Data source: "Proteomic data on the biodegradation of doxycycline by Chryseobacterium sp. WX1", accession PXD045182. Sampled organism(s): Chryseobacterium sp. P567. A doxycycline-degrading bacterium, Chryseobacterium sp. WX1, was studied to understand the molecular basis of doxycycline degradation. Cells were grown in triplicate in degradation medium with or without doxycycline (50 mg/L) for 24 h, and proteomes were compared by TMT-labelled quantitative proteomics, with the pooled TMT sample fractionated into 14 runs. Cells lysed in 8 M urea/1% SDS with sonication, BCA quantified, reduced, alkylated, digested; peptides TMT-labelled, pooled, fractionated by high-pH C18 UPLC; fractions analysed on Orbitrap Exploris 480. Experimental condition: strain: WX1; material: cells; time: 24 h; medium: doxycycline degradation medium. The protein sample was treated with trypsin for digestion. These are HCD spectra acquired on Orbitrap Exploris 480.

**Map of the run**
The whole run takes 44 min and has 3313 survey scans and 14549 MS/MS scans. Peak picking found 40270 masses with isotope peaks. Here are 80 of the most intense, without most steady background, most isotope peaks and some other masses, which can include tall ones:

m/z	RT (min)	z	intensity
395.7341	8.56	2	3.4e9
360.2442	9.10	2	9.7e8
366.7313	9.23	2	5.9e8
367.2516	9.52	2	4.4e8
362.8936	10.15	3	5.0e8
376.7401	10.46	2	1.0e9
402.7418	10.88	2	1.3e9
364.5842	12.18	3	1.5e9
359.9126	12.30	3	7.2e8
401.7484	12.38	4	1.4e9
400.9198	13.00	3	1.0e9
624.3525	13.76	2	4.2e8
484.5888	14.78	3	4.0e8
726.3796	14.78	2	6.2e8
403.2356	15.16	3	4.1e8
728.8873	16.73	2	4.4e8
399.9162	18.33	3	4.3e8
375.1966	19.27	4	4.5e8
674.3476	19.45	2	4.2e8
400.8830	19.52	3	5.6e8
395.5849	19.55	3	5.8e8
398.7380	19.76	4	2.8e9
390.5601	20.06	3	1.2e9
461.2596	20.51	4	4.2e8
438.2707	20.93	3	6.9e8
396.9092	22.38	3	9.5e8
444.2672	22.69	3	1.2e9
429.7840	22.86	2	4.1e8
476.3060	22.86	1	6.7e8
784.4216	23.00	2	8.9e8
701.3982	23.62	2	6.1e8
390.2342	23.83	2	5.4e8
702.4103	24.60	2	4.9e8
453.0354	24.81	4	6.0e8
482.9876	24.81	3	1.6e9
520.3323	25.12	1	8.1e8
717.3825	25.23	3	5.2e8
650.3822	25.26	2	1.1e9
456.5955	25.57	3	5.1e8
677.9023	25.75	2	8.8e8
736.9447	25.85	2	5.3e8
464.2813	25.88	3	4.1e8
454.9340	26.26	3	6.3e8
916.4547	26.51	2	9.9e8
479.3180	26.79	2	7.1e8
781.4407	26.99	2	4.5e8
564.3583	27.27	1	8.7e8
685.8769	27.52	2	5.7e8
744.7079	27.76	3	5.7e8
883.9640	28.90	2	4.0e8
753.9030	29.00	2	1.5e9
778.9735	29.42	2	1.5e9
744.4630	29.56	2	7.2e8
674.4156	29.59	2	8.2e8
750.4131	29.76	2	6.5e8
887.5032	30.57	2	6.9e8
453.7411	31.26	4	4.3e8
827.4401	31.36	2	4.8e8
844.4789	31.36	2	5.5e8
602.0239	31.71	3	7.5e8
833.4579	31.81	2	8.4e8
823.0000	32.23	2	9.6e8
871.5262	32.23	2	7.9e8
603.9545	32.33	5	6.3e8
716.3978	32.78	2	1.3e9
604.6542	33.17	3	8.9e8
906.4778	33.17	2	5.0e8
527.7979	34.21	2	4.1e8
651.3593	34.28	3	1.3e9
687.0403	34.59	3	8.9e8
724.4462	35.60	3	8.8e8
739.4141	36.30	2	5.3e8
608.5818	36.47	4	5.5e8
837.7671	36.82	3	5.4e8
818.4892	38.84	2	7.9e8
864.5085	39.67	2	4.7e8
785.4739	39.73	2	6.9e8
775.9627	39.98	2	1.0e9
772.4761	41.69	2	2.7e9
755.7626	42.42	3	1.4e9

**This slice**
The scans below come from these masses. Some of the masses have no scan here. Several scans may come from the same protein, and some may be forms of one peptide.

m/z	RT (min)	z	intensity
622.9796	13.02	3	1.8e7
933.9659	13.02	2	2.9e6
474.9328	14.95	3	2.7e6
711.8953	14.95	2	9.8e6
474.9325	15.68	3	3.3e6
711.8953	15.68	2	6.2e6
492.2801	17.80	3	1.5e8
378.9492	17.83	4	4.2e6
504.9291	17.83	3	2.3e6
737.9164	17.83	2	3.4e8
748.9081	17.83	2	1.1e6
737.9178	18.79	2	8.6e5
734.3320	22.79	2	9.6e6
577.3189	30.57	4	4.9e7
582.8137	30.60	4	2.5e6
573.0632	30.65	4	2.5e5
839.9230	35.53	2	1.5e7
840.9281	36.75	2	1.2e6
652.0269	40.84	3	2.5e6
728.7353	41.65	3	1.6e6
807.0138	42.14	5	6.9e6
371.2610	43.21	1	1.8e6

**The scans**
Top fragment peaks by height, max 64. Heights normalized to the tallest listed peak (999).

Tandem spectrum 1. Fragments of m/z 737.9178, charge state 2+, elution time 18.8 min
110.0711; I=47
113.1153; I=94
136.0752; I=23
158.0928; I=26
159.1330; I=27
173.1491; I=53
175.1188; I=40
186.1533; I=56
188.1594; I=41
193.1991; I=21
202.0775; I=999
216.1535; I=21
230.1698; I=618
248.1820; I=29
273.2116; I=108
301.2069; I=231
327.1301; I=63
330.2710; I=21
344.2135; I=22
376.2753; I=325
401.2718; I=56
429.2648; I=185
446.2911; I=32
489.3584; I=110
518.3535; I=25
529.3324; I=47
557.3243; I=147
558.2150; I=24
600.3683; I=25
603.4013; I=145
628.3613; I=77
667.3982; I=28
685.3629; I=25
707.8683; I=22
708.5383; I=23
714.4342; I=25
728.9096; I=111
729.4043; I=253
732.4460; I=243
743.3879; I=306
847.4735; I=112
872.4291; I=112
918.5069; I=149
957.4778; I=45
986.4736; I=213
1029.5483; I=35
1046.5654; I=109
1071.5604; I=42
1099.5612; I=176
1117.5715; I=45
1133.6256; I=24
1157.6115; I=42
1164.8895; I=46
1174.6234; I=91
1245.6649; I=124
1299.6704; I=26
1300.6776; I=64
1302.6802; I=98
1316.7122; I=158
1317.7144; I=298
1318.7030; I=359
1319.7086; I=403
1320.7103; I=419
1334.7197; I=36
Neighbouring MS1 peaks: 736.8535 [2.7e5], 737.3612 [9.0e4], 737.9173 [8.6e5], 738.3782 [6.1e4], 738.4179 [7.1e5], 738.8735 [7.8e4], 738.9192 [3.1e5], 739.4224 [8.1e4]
Explained peaks: 376.2753 (y1) | 489.3584 (y2) | 603.4013 (y3) | 732.4460 (y4) | 847.4735 (y5) | 918.5069 (y6) | 1046.5654 (y7) | 1174.6234 (y8) | 301.2069 (b1) | 429.2648 (b2) | 557.3243 (b3) | 628.3613 (b4) | 743.3879 (b5) | 872.4291 (b6) | 986.4736 (b7) | 1099.5612 (b8) | 714.4342 (y4-H2O) | 1029.5483 (y7-NH3) | 273.2116 (a1) | 401.2718 (a2) | 529.3324 (a3) | 600.3683 (a4) | 1071.5604 (a8) | 728.9096 (parent-H2O++) | 729.4043 (parent-NH3++) | 230.1698 (whole tag)
Sequences that fit:
  (tmt)-AQQADENLK(tmt) [0.99]

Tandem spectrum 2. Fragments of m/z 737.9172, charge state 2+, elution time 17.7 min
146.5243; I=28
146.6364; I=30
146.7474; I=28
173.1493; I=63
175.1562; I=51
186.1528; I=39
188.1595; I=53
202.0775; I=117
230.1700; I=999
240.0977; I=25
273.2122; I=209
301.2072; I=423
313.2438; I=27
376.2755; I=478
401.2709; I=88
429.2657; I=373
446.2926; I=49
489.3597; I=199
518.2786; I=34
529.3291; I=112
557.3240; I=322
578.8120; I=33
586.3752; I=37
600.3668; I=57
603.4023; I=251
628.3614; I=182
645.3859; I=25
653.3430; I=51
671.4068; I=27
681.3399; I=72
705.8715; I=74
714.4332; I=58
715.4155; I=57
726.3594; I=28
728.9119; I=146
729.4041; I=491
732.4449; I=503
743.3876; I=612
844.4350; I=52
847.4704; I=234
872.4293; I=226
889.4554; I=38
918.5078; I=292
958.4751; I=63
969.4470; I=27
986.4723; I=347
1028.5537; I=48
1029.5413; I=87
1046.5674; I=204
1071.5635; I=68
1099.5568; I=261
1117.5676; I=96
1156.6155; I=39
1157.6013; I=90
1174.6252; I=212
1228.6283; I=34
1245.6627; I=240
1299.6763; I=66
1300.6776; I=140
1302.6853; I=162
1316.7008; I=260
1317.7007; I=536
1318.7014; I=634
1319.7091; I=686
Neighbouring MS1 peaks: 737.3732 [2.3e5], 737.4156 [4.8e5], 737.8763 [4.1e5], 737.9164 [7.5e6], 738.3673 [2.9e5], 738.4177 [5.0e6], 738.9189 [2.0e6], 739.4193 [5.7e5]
The same precursor as scan 1. Shared peaks include scan 1's y1, y2, y3, y4, y5, y6, y7 and y8.
Explained peaks: 376.2755 (y1) | 489.3597 (y2) | 603.4023 (y3) | 732.4449 (y4) | 847.4704 (y5) | 918.5078 (y6) | 1046.5674 (y7) | 1174.6252 (y8) | 301.2072 (b1) | 429.2657 (b2) | 557.3240 (b3) | 628.3614 (b4) | 743.3876 (b5) | 872.4293 (b6) | 986.4723 (b7) | 1099.5568 (b8) | 586.3752 (y3-NH3) | 714.4332 (y4-H2O) | 715.4155 (y4-NH3) | 1028.5537 (y7-H2O) | 1029.5413 (y7-NH3) | 1156.6155 (y8-H2O) | 1157.6013 (y8-NH3) | 578.8120 (y8-H2O++) | 726.3594 (b5-NH3) | 969.4470 (b7-NH3) | 273.2122 (a1) | 401.2709 (a2) | 529.3291 (a3) | 600.3668 (a4) | 844.4350 (a6) | 958.4751 (a7) | 1071.5635 (a8) | 728.9119 (parent-H2O++) | 729.4041 (parent-NH3++) | 230.1700 (whole tag)
Sequences that fit:
  (tmt)-AQQADENLK(tmt) [0.99]

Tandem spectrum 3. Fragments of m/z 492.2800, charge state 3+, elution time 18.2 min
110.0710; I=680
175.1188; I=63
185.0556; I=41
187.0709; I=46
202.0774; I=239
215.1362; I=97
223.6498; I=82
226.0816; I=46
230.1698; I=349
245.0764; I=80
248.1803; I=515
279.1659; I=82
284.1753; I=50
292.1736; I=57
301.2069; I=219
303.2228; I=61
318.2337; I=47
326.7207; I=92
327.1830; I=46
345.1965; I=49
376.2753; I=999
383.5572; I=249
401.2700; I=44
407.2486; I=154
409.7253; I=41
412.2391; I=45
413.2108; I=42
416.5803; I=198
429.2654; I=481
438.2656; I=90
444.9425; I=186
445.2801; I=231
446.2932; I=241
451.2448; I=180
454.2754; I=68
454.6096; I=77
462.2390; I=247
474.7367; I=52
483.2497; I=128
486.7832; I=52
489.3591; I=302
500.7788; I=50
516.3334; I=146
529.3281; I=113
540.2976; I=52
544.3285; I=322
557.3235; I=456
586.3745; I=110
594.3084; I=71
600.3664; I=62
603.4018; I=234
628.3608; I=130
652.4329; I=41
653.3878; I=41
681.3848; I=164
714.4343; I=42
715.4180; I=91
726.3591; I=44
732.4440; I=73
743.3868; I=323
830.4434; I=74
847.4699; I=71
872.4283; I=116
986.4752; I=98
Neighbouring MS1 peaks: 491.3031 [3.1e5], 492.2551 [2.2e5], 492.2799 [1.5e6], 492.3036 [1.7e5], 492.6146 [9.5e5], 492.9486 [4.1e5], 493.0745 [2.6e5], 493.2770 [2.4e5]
The same neutral mass as scan 2, in a different charge state. Shared peaks include that scan's b5, b6, b7, y1, y2, y3, y4 and y5.
Explained peaks: 376.2753 (y1) | 489.3591 (y2) | 603.4018 (y3) | 732.4440 (y4) | 847.4699 (y5) | 301.2069 (b1) | 429.2654 (b2) | 557.3235 (b3) | 628.3608 (b4) | 743.3868 (b5) | 872.4283 (b6) | 986.4752 (b7) | 586.3745 (y3-NH3) | 714.4343 (y4-H2O) | 715.4180 (y4-NH3) | 830.4434 (y5-NH3) | 451.2448 (y6-NH3++) | 412.2391 (b2-NH3) | 540.2976 (b3-NH3) | 726.3591 (b5-NH3) | 401.2700 (a2) | 529.3281 (a3) | 600.3664 (a4) | 187.0709 (internal AD) | 245.0764 (internal DE) | 230.1698 (whole tag)
Sequences that fit:
  (tmt)-AQQADENLK(tmt) [0.99]

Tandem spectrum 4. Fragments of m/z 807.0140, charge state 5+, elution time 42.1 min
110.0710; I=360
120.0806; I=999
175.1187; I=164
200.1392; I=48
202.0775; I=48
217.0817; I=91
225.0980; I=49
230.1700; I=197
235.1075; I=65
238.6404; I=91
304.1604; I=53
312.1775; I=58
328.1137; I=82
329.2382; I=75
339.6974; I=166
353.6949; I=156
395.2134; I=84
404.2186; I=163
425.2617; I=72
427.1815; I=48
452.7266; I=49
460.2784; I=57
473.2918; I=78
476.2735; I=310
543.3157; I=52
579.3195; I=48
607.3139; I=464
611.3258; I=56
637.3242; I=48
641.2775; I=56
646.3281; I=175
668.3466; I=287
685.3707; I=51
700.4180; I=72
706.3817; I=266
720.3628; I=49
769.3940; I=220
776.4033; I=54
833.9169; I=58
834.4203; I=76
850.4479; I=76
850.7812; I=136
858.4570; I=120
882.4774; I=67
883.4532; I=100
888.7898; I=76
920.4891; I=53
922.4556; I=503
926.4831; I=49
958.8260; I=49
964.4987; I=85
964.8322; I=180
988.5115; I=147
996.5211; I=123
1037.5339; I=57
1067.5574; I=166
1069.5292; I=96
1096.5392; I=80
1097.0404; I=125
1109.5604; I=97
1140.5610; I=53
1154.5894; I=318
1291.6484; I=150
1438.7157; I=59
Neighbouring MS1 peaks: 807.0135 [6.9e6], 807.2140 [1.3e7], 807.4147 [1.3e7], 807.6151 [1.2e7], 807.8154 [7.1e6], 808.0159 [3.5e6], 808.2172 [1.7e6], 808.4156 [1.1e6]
Explained peaks: 175.1187 (y1) | 312.1775 (y2) | 425.2617 (y3) | 611.3258 (y5) | 668.3466 (y6) | 769.3940 (y7) | 882.4774 (y8) | 996.5211 (y9) | 1067.5574 (y10) | 1154.5894 (y11) | 1291.6484 (y12) | 646.3281 (y12++) | 1438.7157 (y13) | 776.4033 (y14++) | 833.9169 (y15++) | 883.4532 (y16++) | 1096.5392 (y20++) | 850.4479 (y21+++) | 888.7898 (y22+++) | 926.4831 (y23+++) | 964.4987 (y24+++) | 329.2382 (b1) | 476.2735 (b2) | 607.3139 (b3) | 706.3817 (b4) | 922.4556 (b6) | 1069.5292 (b7) | 1140.5610 (b8) | 920.4891 (b12++) | 637.3242 (y12-H2O++) | 543.3157 (b3-CH4SO) | 858.4570 (b6-CH4SO) | 579.3195 (a3) | 217.0817 (internal TD) | 225.0980 (internal HS) | 328.1137 (internal PDD) | 427.1815 (internal PDDV) | 473.2918 (internal DK(tmt)) | 641.2775 (internal PDDVVD) | 685.3707 (internal DK(tmt)PD) | 700.4180 (internal NLDK(tmt)) | 110.0710 (Imm-H) | 120.0806 (Imm-F) | 230.1700 (whole tag) | 834.4203 (y15++ 13C) | 850.7812 (y21+++ 13C) | 964.8322 (y24+++ 13C) | 1097.0404 (y20++ 13C)
Sequences that fit:
  (tmt)-VM(ox)MVTDFANLDK(tmt)PDDVVDLFHSANLTGGELHR [0.80]
  (tmt)-VMM(ox)VTDFANLDK(tmt)PDDVVDLFHSANLTGGELHR [0.15]
The peaks do not settle the modification site.

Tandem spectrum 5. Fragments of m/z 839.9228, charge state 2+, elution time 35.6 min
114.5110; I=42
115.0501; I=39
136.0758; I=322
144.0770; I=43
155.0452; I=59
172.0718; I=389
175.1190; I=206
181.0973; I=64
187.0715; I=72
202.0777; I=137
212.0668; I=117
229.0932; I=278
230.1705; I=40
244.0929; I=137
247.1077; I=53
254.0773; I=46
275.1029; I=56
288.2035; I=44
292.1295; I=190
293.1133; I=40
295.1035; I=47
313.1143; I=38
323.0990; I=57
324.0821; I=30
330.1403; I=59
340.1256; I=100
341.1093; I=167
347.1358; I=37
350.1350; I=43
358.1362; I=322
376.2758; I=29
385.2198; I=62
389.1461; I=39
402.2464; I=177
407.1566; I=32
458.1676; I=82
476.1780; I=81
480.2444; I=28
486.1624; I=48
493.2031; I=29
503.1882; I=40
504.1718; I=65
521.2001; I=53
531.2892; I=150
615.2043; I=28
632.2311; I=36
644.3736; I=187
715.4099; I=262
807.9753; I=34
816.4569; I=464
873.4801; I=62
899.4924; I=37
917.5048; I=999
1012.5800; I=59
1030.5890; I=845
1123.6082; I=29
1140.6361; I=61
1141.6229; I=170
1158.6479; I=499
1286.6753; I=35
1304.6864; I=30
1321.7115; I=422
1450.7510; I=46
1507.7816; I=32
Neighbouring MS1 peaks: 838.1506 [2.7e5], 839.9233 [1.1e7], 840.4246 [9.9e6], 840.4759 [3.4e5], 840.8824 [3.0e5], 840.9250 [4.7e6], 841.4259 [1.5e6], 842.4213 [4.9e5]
Explained peaks: 175.1190 (y1) | 288.2035 (y2) | 402.2464 (y3) | 531.2892 (y4) | 644.3736 (y5) | 715.4099 (y6) | 816.4569 (y7) | 917.5048 (y8) | 1030.5890 (y9) | 1158.6479 (y10) | 1321.7115 (y11) | 1450.7510 (y12) | 1507.7816 (y13) | 172.0718 (b2) | 229.0932 (b3) | 358.1362 (b4) | 521.2001 (b5) | 385.2198 (y3-NH3) | 899.4924 (y8-H2O) | 1012.5800 (y9-H2O) | 1140.6361 (y10-H2O) | 1141.6229 (y10-NH3) | 1304.6864 (y11-NH3) | 155.0452 (b2-NH3) | 212.0668 (b3-NH3) | 340.1256 (b4-H2O) | 341.1093 (b4-NH3) | 503.1882 (b5-H2O) | 504.1718 (b5-NH3) | 632.2311 (b6-NH3) | 144.0770 (a2) | 330.1403 (a4) | 493.2031 (a5) | 115.0501 (internal GG) | 187.0715 (internal GE) | 244.0929 (internal EN) | 275.1029 (internal EY-H2O) | 292.1295 (internal YQ) | 293.1133 (internal EY) | 350.1350 (internal GEY) | 407.1566 (internal GGEY) | 136.0758 (Imm-Y)
Sequences that fit:
  NGGEYQLTTALENLR [0.99]

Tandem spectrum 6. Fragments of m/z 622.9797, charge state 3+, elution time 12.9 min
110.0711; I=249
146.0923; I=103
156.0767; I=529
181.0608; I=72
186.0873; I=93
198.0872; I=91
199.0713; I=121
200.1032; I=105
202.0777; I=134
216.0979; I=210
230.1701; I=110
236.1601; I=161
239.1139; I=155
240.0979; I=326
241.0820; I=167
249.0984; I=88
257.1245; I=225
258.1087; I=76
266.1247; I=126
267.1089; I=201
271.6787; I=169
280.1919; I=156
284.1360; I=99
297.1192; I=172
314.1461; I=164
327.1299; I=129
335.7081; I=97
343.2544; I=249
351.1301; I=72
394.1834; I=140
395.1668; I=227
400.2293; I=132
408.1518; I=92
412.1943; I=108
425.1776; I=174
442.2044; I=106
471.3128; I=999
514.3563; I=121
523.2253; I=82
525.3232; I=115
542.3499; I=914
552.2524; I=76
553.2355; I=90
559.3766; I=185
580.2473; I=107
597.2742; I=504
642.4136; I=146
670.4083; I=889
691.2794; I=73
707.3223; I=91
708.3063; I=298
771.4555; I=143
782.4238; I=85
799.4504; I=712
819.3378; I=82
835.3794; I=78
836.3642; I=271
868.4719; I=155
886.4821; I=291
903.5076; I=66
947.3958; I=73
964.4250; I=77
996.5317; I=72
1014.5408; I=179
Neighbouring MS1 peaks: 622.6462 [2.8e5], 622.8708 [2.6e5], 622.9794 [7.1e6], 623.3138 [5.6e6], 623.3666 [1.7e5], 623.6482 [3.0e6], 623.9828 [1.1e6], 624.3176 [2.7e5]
Explained peaks: 156.0767 (y1) | 284.1360 (y2) | 412.1943 (y3) | 597.2742 (y5) | 343.2544 (b1) | 471.3128 (b2) | 542.3499 (b3) | 670.4083 (b4) | 799.4504 (b5) | 886.4821 (b6) | 1014.5408 (b7) | 266.1247 (y2-H2O) | 267.1089 (y2-NH3) | 394.1834 (y3-H2O) | 395.1668 (y3-NH3) | 198.0872 (y3-NH3++) | 523.2253 (y4-NH3) | 580.2473 (y5-NH3) | 708.3063 (y6-NH3) | 836.3642 (y7-NH3) | 964.4250 (y8-NH3) | 525.3232 (b3-NH3) | 782.4238 (b5-NH3) | 868.4719 (b6-H2O) | 996.5317 (b7-H2O) | 514.3563 (a3) | 642.4136 (a4) | 771.4555 (a5) | 186.0873 (internal QG) | 200.1032 (internal QA) | 216.0979 (internal SQ) | 240.0979 (internal QE-H2O) | 257.1245 (internal QQ) | 258.1087 (internal QE) | 314.1461 (internal QQG) | 442.2044 (internal QQQG) | 110.0711 (Imm-H) | 230.1701 (whole tag)
Sequences that fit:
  (tmt)-LQAQESQQQGQQQH [0.99]

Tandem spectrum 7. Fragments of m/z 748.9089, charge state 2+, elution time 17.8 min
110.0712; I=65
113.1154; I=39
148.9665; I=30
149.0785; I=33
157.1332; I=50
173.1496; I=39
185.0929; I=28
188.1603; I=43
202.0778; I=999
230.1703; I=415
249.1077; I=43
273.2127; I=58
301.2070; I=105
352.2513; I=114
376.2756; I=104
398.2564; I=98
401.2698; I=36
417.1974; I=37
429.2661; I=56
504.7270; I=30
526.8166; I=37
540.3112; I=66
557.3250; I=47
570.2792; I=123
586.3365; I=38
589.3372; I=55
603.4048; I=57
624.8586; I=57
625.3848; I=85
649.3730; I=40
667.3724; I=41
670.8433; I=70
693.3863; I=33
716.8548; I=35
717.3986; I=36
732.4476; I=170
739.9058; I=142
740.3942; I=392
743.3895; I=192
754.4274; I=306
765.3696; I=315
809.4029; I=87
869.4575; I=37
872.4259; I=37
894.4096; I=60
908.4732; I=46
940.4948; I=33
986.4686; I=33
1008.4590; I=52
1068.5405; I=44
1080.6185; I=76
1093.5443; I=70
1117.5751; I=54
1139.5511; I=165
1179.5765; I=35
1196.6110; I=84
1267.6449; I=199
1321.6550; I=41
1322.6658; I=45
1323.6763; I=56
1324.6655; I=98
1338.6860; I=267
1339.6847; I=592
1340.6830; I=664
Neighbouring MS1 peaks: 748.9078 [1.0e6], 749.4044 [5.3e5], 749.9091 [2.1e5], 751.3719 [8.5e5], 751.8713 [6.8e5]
Against scan 1, this peptide measures about 21.98 Da heavier. The peaks in common include that scan's b1, b2, b3, b5, y1 and y3. Shifted by that mass: scan 1's b6 to 894.4096, b7 to 1008.4590, y4 to 754.4274, y5 to 869.4575, y6 to 940.4948.
Explained peaks: 376.2756 (y1) | 603.4048 (y3) | 754.4274 (y4) | 869.4575 (y5) | 940.4948 (y6) | 1068.5405 (y7) | 1196.6110 (y8) | 301.2070 (b1) | 429.2661 (b2) | 557.3250 (b3) | 743.3895 (b5) | 894.4096 (b6) | 1008.4590 (b7) | 1179.5765 (y8-NH3) | 273.2127 (a1) | 401.2698 (a2) | 739.9058 (parent-H2O++) | 740.3942 (parent-NH3++) | 230.1703 (whole tag)
Sequences that fit:
  (tmt)-AQQADENLK(tmt) plus a sodium ion in place of a proton (+21.982 Da), site not determined [0.90]

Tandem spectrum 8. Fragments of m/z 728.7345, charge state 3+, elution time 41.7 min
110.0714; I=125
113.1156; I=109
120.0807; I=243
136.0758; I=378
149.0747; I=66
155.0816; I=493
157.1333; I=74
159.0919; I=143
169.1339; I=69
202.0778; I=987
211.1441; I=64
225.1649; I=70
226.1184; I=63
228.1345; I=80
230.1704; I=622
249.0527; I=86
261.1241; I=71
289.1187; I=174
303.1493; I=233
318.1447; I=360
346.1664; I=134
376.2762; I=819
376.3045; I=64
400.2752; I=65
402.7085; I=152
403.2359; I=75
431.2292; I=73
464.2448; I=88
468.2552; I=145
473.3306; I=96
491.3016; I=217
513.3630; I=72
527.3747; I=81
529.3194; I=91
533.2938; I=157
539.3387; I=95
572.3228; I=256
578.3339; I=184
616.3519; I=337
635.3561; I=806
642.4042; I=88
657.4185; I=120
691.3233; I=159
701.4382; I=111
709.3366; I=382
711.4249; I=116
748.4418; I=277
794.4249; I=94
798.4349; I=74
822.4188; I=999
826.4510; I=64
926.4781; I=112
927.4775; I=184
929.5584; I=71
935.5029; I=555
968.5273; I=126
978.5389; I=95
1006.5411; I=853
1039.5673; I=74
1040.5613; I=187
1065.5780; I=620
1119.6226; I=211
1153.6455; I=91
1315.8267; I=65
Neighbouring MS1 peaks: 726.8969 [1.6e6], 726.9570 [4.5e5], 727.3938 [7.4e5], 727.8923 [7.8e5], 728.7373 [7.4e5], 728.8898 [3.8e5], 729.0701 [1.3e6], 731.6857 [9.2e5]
Explained peaks: 376.2762 (y1) | 491.3016 (y2) | 578.3339 (y3) | 635.3561 (y4) | 748.4418 (y5) | 968.5273 (y7) | 1065.5780 (y8) | 533.2938 (y8++) | 709.3366 (b4) | 822.4188 (b5) | 935.5029 (b6) | 1006.5411 (b7) | 1119.6226 (b8) | 616.3519 (y10-H2O++) | 691.3233 (b4-H2O) | 794.4249 (a5) | 155.0816 (internal PG) | 211.1441 (internal IP) | 318.1447 (internal PGY) | 431.2292 (internal IPGY) | 136.0758 (Imm-Y) | 230.1704 (whole tag)
Sequences that fit:
  (tmt)-DNYSLLAIPGYLGSN(deam)K(tmt) [0.50]
  (tmt)-DNYSILAIPGYLGSN(deam)K(tmt) [0.50]
The I/L forms fit the peaks equally well.

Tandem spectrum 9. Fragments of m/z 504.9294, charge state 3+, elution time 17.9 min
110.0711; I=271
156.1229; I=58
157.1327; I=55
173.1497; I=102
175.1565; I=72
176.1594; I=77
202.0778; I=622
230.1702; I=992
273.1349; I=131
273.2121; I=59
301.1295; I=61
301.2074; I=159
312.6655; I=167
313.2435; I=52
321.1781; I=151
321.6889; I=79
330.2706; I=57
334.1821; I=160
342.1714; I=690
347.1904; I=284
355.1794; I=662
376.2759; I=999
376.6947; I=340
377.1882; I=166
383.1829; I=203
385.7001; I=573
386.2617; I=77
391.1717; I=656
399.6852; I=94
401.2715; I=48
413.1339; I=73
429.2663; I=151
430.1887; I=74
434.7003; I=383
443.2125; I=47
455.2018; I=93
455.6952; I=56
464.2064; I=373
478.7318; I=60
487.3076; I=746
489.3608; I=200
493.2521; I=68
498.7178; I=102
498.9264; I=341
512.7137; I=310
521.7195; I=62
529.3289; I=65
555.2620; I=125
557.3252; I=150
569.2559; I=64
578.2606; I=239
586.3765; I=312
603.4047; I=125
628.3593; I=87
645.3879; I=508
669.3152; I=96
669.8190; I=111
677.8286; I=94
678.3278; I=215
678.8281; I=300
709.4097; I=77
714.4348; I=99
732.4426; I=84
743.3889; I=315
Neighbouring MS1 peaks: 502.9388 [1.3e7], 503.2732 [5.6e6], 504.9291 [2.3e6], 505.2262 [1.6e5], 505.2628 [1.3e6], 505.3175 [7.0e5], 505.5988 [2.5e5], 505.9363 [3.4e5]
Relative to scan 1, the neutral mass is about 37.95 Da heavier. Recurring here: that scan's b1, b2, b3, b4, y1, y2, y3 and y4.
Explained peaks: 376.2759 (y1) | 489.3608 (y2) | 603.4047 (y3) | 732.4426 (y4) | 443.2125 (y5++) | 478.7318 (y6++) | 301.2074 (b1) | 429.2663 (b2) | 557.3252 (b3) | 628.3593 (b4) | 586.3765 (y3-NH3) | 714.4348 (y4-H2O) | 434.7003 (y5-NH3++) | 273.2121 (a1) | 401.2715 (a2) | 529.3289 (a3) | 498.9264 (parent-H2O+++) | 230.1702 (whole tag)
Sequences that fit:
  (tmt)-AQQADENLK(tmt) with a calcium ion in place of two protons (+37.947 Da) (unlocalised) [0.90]

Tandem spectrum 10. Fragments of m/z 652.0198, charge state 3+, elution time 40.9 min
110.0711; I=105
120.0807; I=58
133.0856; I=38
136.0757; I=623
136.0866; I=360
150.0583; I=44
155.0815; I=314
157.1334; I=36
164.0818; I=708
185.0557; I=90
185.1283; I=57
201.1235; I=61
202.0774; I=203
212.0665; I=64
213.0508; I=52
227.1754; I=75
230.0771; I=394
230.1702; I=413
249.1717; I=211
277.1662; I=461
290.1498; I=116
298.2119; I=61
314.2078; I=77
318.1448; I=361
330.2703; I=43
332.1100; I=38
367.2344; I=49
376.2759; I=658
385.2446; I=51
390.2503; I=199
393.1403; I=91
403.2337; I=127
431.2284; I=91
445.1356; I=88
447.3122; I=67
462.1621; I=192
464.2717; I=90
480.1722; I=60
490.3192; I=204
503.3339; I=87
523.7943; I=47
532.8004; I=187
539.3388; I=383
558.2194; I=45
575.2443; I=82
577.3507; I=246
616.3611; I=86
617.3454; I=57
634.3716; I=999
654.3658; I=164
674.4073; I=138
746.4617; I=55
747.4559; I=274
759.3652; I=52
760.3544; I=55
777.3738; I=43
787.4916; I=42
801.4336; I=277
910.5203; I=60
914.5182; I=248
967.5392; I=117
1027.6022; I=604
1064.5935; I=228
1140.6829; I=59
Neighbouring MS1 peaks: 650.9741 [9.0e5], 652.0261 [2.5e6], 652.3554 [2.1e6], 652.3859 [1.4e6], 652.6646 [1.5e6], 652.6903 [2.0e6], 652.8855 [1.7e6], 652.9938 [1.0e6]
Explained peaks: 376.2759 (y1) | 490.3192 (y2) | 577.3507 (y3) | 634.3716 (y4) | 747.4559 (y5) | 910.5203 (y6) | 967.5392 (y7) | 1064.5935 (y8) | 532.8004 (y8++) | 230.0771 (b2) | 393.1403 (b3) | 480.1722 (b4) | 777.3738 (b7) | 616.3611 (y4-H2O) | 617.3454 (y4-NH3) | 523.7943 (y8-H2O++) | 212.0665 (b2-H2O) | 213.0508 (b2-NH3) | 462.1621 (b4-H2O) | 575.2443 (b5-H2O) | 759.3652 (b7-H2O) | 760.3544 (b7-NH3) | 155.0815 (internal PG) | 157.1334 (internal LA-CO) | 185.1283 (internal LA) | 201.1235 (internal SL) | 227.1754 (internal LL) | 298.2119 (internal LLA) | 314.2078 (internal SLL) | 318.1448 (internal PGY) | 385.2446 (internal SLLA) | 431.2284 (internal IPGY) | 136.0757 (Imm-Y) | 230.1702 (whole tag)
Sequences that fit:
  DNYSLLAIPGYLGSNK(tmt) [0.50]
  DNYSILAIPGYLGSNK(tmt) [0.50]
The I/L forms fit the peaks equally well.

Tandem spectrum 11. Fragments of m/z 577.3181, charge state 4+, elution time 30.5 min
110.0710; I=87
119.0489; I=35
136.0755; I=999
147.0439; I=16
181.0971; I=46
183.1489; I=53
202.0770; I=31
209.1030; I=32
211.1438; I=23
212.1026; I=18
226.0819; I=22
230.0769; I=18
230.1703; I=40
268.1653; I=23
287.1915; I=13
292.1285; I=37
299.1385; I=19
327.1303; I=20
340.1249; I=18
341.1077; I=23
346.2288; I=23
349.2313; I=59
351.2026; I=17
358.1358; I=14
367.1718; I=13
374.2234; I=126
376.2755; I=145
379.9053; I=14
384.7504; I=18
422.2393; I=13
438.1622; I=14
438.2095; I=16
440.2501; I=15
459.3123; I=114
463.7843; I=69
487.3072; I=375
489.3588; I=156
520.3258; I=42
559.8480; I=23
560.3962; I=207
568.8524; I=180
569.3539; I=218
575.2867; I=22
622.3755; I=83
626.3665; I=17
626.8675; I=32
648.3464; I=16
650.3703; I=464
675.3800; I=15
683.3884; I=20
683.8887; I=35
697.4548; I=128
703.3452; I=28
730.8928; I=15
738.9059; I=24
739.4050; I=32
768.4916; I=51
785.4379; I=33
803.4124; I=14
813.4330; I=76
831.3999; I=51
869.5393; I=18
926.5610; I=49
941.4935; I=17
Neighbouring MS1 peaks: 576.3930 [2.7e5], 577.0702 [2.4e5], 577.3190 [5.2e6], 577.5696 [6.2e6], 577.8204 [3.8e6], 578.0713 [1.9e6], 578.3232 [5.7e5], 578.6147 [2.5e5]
Explained peaks: 376.2755 (y1) | 489.3588 (y2) | 560.3962 (y3) | 697.4548 (y4) | 349.2313 (y4++) | 768.4916 (y5) | 384.7504 (y5++) | 869.5393 (y6) | 926.5610 (y7) | 463.7843 (y7++) | 520.3258 (y8++) | 568.8524 (y9++) | 626.3665 (y10++) | 683.3884 (y11++) | 287.1915 (b1) | 374.2234 (b2) | 487.3072 (b3) | 650.3703 (b4) | 813.4330 (b5) | 941.4935 (b6) | 559.8480 (y9-H2O++) | 738.9059 (y12-NH3++) | 346.2288 (a2) | 459.3123 (a3) | 622.3755 (a4) | 785.4379 (a5) | 183.1489 (internal PL-CO) | 209.1030 (internal AH) | 211.1438 (internal PL) | 230.0769 (internal ND) | 268.1653 (internal PLG) | 292.1285 (internal YQ) | 327.1303 (internal NDP) | 358.1358 (internal QND) | 367.1718 (internal GTAH) | 440.2501 (internal PLGTA) | 110.0710 (Imm-H) | 136.0755 (Imm-Y) | 230.1703 (whole tag) | 569.3539 (y9++ 13C) | 739.4050 (y12-NH3++ 13C)
Sequences that fit:
  (tmt)-GSIYYQNDPLGTAHAIK(tmt) [0.60]
  (tmt)-GSLYYQNDPLGTAHAIK(tmt) [0.40]
The I/L forms fit the peaks equally well.

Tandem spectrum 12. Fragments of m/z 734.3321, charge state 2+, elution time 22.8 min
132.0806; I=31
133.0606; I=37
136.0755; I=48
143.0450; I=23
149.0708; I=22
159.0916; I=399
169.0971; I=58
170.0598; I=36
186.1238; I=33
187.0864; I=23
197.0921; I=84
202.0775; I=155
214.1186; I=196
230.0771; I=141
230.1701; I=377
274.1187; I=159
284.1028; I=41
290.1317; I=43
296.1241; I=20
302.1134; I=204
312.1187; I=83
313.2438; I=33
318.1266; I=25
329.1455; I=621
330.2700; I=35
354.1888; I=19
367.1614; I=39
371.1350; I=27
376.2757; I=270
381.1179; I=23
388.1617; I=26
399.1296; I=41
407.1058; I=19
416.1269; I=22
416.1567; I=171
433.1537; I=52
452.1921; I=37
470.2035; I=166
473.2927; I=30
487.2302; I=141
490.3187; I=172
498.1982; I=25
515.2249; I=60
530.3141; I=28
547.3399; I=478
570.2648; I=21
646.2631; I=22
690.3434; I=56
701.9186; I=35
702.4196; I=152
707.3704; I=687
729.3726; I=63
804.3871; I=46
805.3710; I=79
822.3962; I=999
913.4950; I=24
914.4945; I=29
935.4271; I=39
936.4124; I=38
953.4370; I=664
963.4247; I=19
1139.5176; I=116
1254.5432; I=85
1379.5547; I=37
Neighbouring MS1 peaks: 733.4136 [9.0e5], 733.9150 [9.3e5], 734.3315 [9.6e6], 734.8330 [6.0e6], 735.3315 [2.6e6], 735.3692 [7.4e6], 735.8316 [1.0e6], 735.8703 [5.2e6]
Explained peaks: 376.2757 (y1) | 490.3187 (y2) | 547.3399 (y3) | 707.3704 (y4) | 822.3962 (y5) | 953.4370 (y6) | 1139.5176 (y7) | 570.2648 (y7++) | 1254.5432 (y8) | 214.1186 (b2) | 329.1455 (b3) | 515.2249 (b4) | 646.2631 (b5) | 473.2927 (y2-NH3) | 530.3141 (y3-NH3) | 690.3434 (y4-NH3) | 804.3871 (y5-H2O) | 805.3710 (y5-NH3) | 935.4271 (y6-H2O) | 936.4124 (y6-NH3) | 197.0921 (b2-NH3) | 312.1187 (b3-NH3) | 498.1982 (b4-NH3) | 186.1238 (a2) | 487.2302 (a4) | 230.0771 (internal ND) | 274.1187 (internal DW-CO) | 290.1317 (internal WM-CO) | 302.1134 (internal DW) | 318.1266 (internal WM) | 407.1058 (internal MDC(cam)) | 416.1567 (internal NDW) | 433.1537 (internal DWM) | 159.0916 (Imm-W) | 230.1701 (whole tag)
Sequences that fit:
  VNDWMDC(cam)GNK(tmt) [0.99]

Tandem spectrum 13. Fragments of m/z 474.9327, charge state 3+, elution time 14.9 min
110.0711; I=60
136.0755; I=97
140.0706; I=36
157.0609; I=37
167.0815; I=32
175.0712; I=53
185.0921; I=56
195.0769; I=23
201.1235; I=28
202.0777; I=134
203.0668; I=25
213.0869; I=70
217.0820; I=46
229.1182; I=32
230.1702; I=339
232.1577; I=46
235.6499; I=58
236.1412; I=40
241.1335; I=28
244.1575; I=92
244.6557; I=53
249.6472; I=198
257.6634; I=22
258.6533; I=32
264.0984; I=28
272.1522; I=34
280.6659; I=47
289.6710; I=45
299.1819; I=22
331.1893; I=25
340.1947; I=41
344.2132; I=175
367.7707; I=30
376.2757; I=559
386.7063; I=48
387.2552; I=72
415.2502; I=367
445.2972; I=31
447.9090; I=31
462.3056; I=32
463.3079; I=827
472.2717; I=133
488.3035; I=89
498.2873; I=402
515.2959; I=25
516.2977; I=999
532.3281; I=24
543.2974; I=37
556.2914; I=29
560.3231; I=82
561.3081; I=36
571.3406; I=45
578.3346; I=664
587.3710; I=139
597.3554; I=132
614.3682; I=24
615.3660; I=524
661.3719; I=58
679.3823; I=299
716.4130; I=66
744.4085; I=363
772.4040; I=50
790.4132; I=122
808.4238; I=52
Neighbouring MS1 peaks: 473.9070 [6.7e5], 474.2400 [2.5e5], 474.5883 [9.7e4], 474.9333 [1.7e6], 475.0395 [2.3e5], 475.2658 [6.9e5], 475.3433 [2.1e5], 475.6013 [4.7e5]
Explained peaks: 376.2757 (y1) | 463.3079 (y2) | 232.1577 (y2++) | 578.3346 (y3) | 289.6710 (y3++) | 679.3823 (y4) | 340.1947 (y4++) | 808.4238 (y5) | 344.2132 (b1) | 415.2502 (b2) | 516.2977 (b3) | 615.3660 (b4) | 744.4085 (b5) | 445.2972 (y2-H2O) | 560.3231 (y3-H2O) | 561.3081 (y3-NH3) | 280.6659 (y3-H2O++) | 661.3719 (y4-H2O) | 331.1893 (y4-H2O++) | 790.4132 (y5-H2O) | 498.2873 (b3-H2O) | 597.3554 (b4-H2O) | 387.2552 (a2) | 488.3035 (a3) | 587.3710 (a4) | 716.4130 (a5) | 175.0712 (internal N(deam)S-CO) | 201.1235 (internal TV) | 203.0668 (internal N(deam)S) | 217.0820 (internal TN(deam)) | 229.1182 (internal VE) | 230.1702 (whole tag)
Sequences that fit:
  (tmt)-NATVETN(deam)SK(tmt) [0.99]

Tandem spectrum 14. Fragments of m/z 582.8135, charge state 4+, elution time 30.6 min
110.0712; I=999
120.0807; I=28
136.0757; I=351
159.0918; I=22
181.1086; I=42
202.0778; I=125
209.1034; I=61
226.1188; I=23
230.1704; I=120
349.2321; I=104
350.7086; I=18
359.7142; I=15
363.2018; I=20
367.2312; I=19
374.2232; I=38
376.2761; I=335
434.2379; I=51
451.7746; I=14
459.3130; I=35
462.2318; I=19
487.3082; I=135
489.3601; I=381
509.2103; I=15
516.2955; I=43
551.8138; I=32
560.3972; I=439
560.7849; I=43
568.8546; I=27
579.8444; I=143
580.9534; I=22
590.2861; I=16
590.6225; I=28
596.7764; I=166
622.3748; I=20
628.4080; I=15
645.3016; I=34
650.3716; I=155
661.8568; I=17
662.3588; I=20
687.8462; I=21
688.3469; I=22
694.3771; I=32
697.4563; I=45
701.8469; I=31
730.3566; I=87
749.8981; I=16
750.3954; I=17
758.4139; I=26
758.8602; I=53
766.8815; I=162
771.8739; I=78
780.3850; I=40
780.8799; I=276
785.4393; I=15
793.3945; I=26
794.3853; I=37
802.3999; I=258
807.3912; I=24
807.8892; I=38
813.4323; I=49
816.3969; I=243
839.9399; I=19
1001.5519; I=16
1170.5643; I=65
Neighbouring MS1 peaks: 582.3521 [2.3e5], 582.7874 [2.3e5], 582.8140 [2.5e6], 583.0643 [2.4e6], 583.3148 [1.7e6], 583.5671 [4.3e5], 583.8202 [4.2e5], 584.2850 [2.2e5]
Explained peaks: 376.2761 (y1) | 489.3601 (y2) | 560.3972 (y3) | 697.4563 (y4) | 349.2321 (y4++) | 568.8546 (y9++) | 694.3771 (y11++) | 758.4139 (y12++) | 839.9399 (y13++) | 374.2232 (b2) | 487.3082 (b3) | 650.3716 (b4) | 813.4323 (b5) | 749.8981 (y12-NH3++) | 459.3130 (a3) | 622.3748 (a4) | 785.4393 (a5) | 181.1086 (internal AH-CO) | 209.1034 (internal AH) | 110.0712 (Imm-H) | 136.0757 (Imm-Y) | 230.1704 (whole tag) | 750.3954 (y12-NH3++ 13C)
Sequences that fit:
  (tmt)-GSIYYQNDPLGTAHAIK(tmt) plus a sodium ion in place of a proton (+21.982 Da), site not determined [0.45]
  (tmt)-GSLYYQNDPLGTAHAIK(tmt) with a sodium ion in place of a proton (+21.982 Da); the site is not settled [0.45]
The I/L forms fit the peaks equally well.

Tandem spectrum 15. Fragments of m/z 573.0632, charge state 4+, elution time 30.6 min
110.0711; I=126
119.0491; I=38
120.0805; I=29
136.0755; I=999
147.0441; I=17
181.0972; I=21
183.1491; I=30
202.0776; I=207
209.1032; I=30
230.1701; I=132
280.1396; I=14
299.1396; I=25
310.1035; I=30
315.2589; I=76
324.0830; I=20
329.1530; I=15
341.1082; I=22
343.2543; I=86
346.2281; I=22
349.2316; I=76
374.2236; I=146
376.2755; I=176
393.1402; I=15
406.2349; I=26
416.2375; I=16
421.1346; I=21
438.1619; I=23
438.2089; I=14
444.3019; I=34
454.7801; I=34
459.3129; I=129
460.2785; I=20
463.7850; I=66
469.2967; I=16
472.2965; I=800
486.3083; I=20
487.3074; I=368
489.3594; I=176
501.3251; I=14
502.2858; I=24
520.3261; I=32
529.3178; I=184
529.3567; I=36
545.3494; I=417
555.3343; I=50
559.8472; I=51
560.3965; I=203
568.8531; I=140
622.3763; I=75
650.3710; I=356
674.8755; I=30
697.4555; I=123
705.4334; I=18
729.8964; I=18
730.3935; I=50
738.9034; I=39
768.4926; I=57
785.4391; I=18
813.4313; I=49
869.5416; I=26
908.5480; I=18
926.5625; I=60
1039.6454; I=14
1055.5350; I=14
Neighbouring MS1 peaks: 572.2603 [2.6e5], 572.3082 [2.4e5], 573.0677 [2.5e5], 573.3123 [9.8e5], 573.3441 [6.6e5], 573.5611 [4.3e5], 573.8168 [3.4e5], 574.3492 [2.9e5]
Explained peaks: 376.2755 (y1) | 489.3594 (y2) | 560.3965 (y3) | 697.4555 (y4) | 349.2316 (y4++) | 768.4926 (y5) | 869.5416 (y6) | 926.5625 (y7) | 463.7850 (y7++) | 1039.6454 (y8) | 520.3261 (y8++) | 568.8531 (y9++) | 674.8755 (y11++) | 738.9034 (y12++) | 374.2236 (b2) | 487.3074 (b3) | 650.3710 (b4) | 813.4313 (b5) | 908.5480 (y7-H2O) | 454.7801 (y7-H2O++) | 559.8472 (y9-H2O++) | 729.8964 (y12-H2O++) | 730.3935 (y12-NH3++) | 469.2967 (b3-H2O) | 346.2281 (a2) | 459.3129 (a3) | 622.3763 (a4) | 785.4391 (a5) | 209.1032 (internal AH) | 280.1396 (internal AHA) | 310.1035 (internal N(-nh3)DP) | 341.1082 (internal QN(-nh3)D) | 438.1619 (internal QN(-nh3)DP) | 110.0711 (Imm-H) | 136.0755 (Imm-Y) | 230.1701 (whole tag)
Sequences that fit:
  (tmt)-GSIYYQN(-nh3)DPLGTAHAIK(tmt) [0.30]
  (tmt)-GSLYYQN(-nh3)DPLGTAHAIK(tmt) [0.30]
The I/L forms fit the peaks equally well.

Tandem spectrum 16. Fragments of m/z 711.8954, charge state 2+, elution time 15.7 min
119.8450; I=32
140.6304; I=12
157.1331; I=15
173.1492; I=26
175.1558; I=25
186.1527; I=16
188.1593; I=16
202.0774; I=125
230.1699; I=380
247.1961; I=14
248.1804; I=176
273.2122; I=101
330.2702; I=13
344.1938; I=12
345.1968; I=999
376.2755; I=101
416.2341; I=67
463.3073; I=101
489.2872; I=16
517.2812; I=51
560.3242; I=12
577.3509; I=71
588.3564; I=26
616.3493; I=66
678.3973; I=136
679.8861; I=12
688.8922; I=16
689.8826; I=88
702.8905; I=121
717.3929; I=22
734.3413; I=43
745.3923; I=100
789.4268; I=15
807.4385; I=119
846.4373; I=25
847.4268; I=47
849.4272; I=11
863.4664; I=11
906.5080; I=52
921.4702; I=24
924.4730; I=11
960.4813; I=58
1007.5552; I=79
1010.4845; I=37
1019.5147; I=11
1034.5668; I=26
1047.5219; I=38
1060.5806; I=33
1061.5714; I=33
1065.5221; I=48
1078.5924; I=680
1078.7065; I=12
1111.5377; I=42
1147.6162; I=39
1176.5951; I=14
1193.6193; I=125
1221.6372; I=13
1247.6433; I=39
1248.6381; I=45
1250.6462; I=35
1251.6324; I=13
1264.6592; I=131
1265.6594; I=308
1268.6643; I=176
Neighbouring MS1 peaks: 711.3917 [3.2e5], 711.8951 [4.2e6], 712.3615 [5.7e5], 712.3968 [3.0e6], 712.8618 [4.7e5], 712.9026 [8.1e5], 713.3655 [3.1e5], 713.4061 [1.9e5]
Explained peaks: 376.2755 (y1) | 463.3073 (y2) | 577.3509 (y3) | 678.3973 (y4) | 807.4385 (y5) | 906.5080 (y6) | 1007.5552 (y7) | 1078.5924 (y8) | 345.1968 (b1) | 416.2341 (b2) | 517.2812 (b3) | 616.3493 (b4) | 745.3923 (b5) | 846.4373 (b6) | 960.4813 (b7) | 1047.5219 (b8) | 560.3242 (y3-NH3) | 789.4268 (y5-H2O) | 1060.5806 (y8-H2O) | 1061.5714 (y8-NH3) | 489.2872 (a3) | 588.3564 (a4) | 717.3929 (a5) | 1019.5147 (a8) | 702.8905 (parent-H2O++) | 230.1699 (whole tag)
Sequences that fit:
  (tmt)-N(deam)ATVETNSK(tmt) [0.99]

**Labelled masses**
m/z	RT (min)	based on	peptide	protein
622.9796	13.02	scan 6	(tmt)-LQAQESQQQGQQQH	Type VI secretion system contractile sheath protein TssC (A0A411DQQ7)
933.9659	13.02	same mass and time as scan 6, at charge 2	(tmt)-LQAQESQQQGQQQH	Type VI secretion system contractile sheath protein TssC (A0A411DQQ7)
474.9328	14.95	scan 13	(tmt)-NATVETN(deam)SK(tmt)	Sugar phosphate nucleotidyltransferase (A0AAJ1R5X5)
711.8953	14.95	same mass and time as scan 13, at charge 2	(tmt)-NATVETN(deam)SK(tmt)	Sugar phosphate nucleotidyltransferase (A0AAJ1R5X5)
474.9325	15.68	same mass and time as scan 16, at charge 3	(tmt)-N(deam)ATVETNSK(tmt)	Sugar phosphate nucleotidyltransferase (A0AAJ1R5X5)
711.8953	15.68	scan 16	(tmt)-N(deam)ATVETNSK(tmt)	Sugar phosphate nucleotidyltransferase (A0AAJ1R5X5)
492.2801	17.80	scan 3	(tmt)-AQQADENLK(tmt)	Type VI secretion system contractile sheath protein TssC (A0A411DQQ7)
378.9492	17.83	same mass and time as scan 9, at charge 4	(tmt)-AQQADENLK(tmt) with a calcium ion in place of two protons (+37.947 Da); the site is not settled	Type VI secretion system contractile sheath protein TssC (A0A411DQQ7)
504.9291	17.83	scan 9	(tmt)-AQQADENLK(tmt) plus a calcium ion in place of two protons (+37.947 Da), site not determined	Type VI secretion system contractile sheath protein TssC (A0A411DQQ7)
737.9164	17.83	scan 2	(tmt)-AQQADENLK(tmt)	Type VI secretion system contractile sheath protein TssC (A0A411DQQ7)
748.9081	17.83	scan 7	(tmt)-AQQADENLK(tmt), carrying a sodium ion in place of a proton (+21.982 Da) at an undetermined site	Type VI secretion system contractile sheath protein TssC (A0A411DQQ7)
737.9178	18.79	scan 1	(tmt)-AQQADENLK(tmt)	Type VI secretion system contractile sheath protein TssC (A0A411DQQ7)
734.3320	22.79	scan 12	VNDWMDC(cam)GNK(tmt)	Sugar phosphate nucleotidyltransferase (A0AAJ1R5X5)
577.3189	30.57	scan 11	(tmt)-GSIYYQNDPLGTAHAIK(tmt) (I or L uncertain)	Sugar phosphate nucleotidyltransferase (A0AAJ1R5X5)
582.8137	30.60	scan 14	(tmt)-GSIYYQNDPLGTAHAIK(tmt) + a sodium ion in place of a proton (+21.982 Da) (site open) (I or L uncertain)	Sugar phosphate nucleotidyltransferase (A0AAJ1R5X5)
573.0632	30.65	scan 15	(tmt)-GSIYYQN(-nh3)DPLGTAHAIK(tmt) (only a guess)	Sugar phosphate nucleotidyltransferase (A0AAJ1R5X5), if the peptide is right
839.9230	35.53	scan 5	NGGEYQLTTALENLR	Sugar phosphate nucleotidyltransferase (A0AAJ1R5X5)
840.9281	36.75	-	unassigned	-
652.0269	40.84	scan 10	DNYSLLAIPGYLGSNK(tmt) (I or L uncertain)	Type VI secretion system contractile sheath protein TssC (A0A411DQQ7)
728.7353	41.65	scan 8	(tmt)-DNYSLLAIPGYLGSN(deam)K(tmt) (I or L uncertain)	Type VI secretion system contractile sheath protein TssC (A0A411DQQ7)
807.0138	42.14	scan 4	(tmt)-VM(ox)MVTDFANLDK(tmt)PDDVVDLFHSANLTGGELHR (site uncertain)	Type VI secretion system contractile sheath protein TssC (A0A411DQQ7)
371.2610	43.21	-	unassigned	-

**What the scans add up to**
- Scans 1, 2, 3, 4, 6, 7, 8, 9 and 10: 4 peptides of Type VI secretion system contractile sheath protein TssC (EU348_16560, A0A411DQQ7, Chryseobacterium indologenes). These scans cover residues 5-18, 101-109, 181-196 and 210-241 of its 453 residues.
- Scans 5, 11, 12, 13, 14 and 16: 4 peptides of Sugar phosphate nucleotidyltransferase (QX233_19430, A0AAJ1R5X5, Chryseobacterium gambrini). These scans cover residues 78-94, 191-205 and 216-234 of its 338 residues. Scan 15 may belong here too.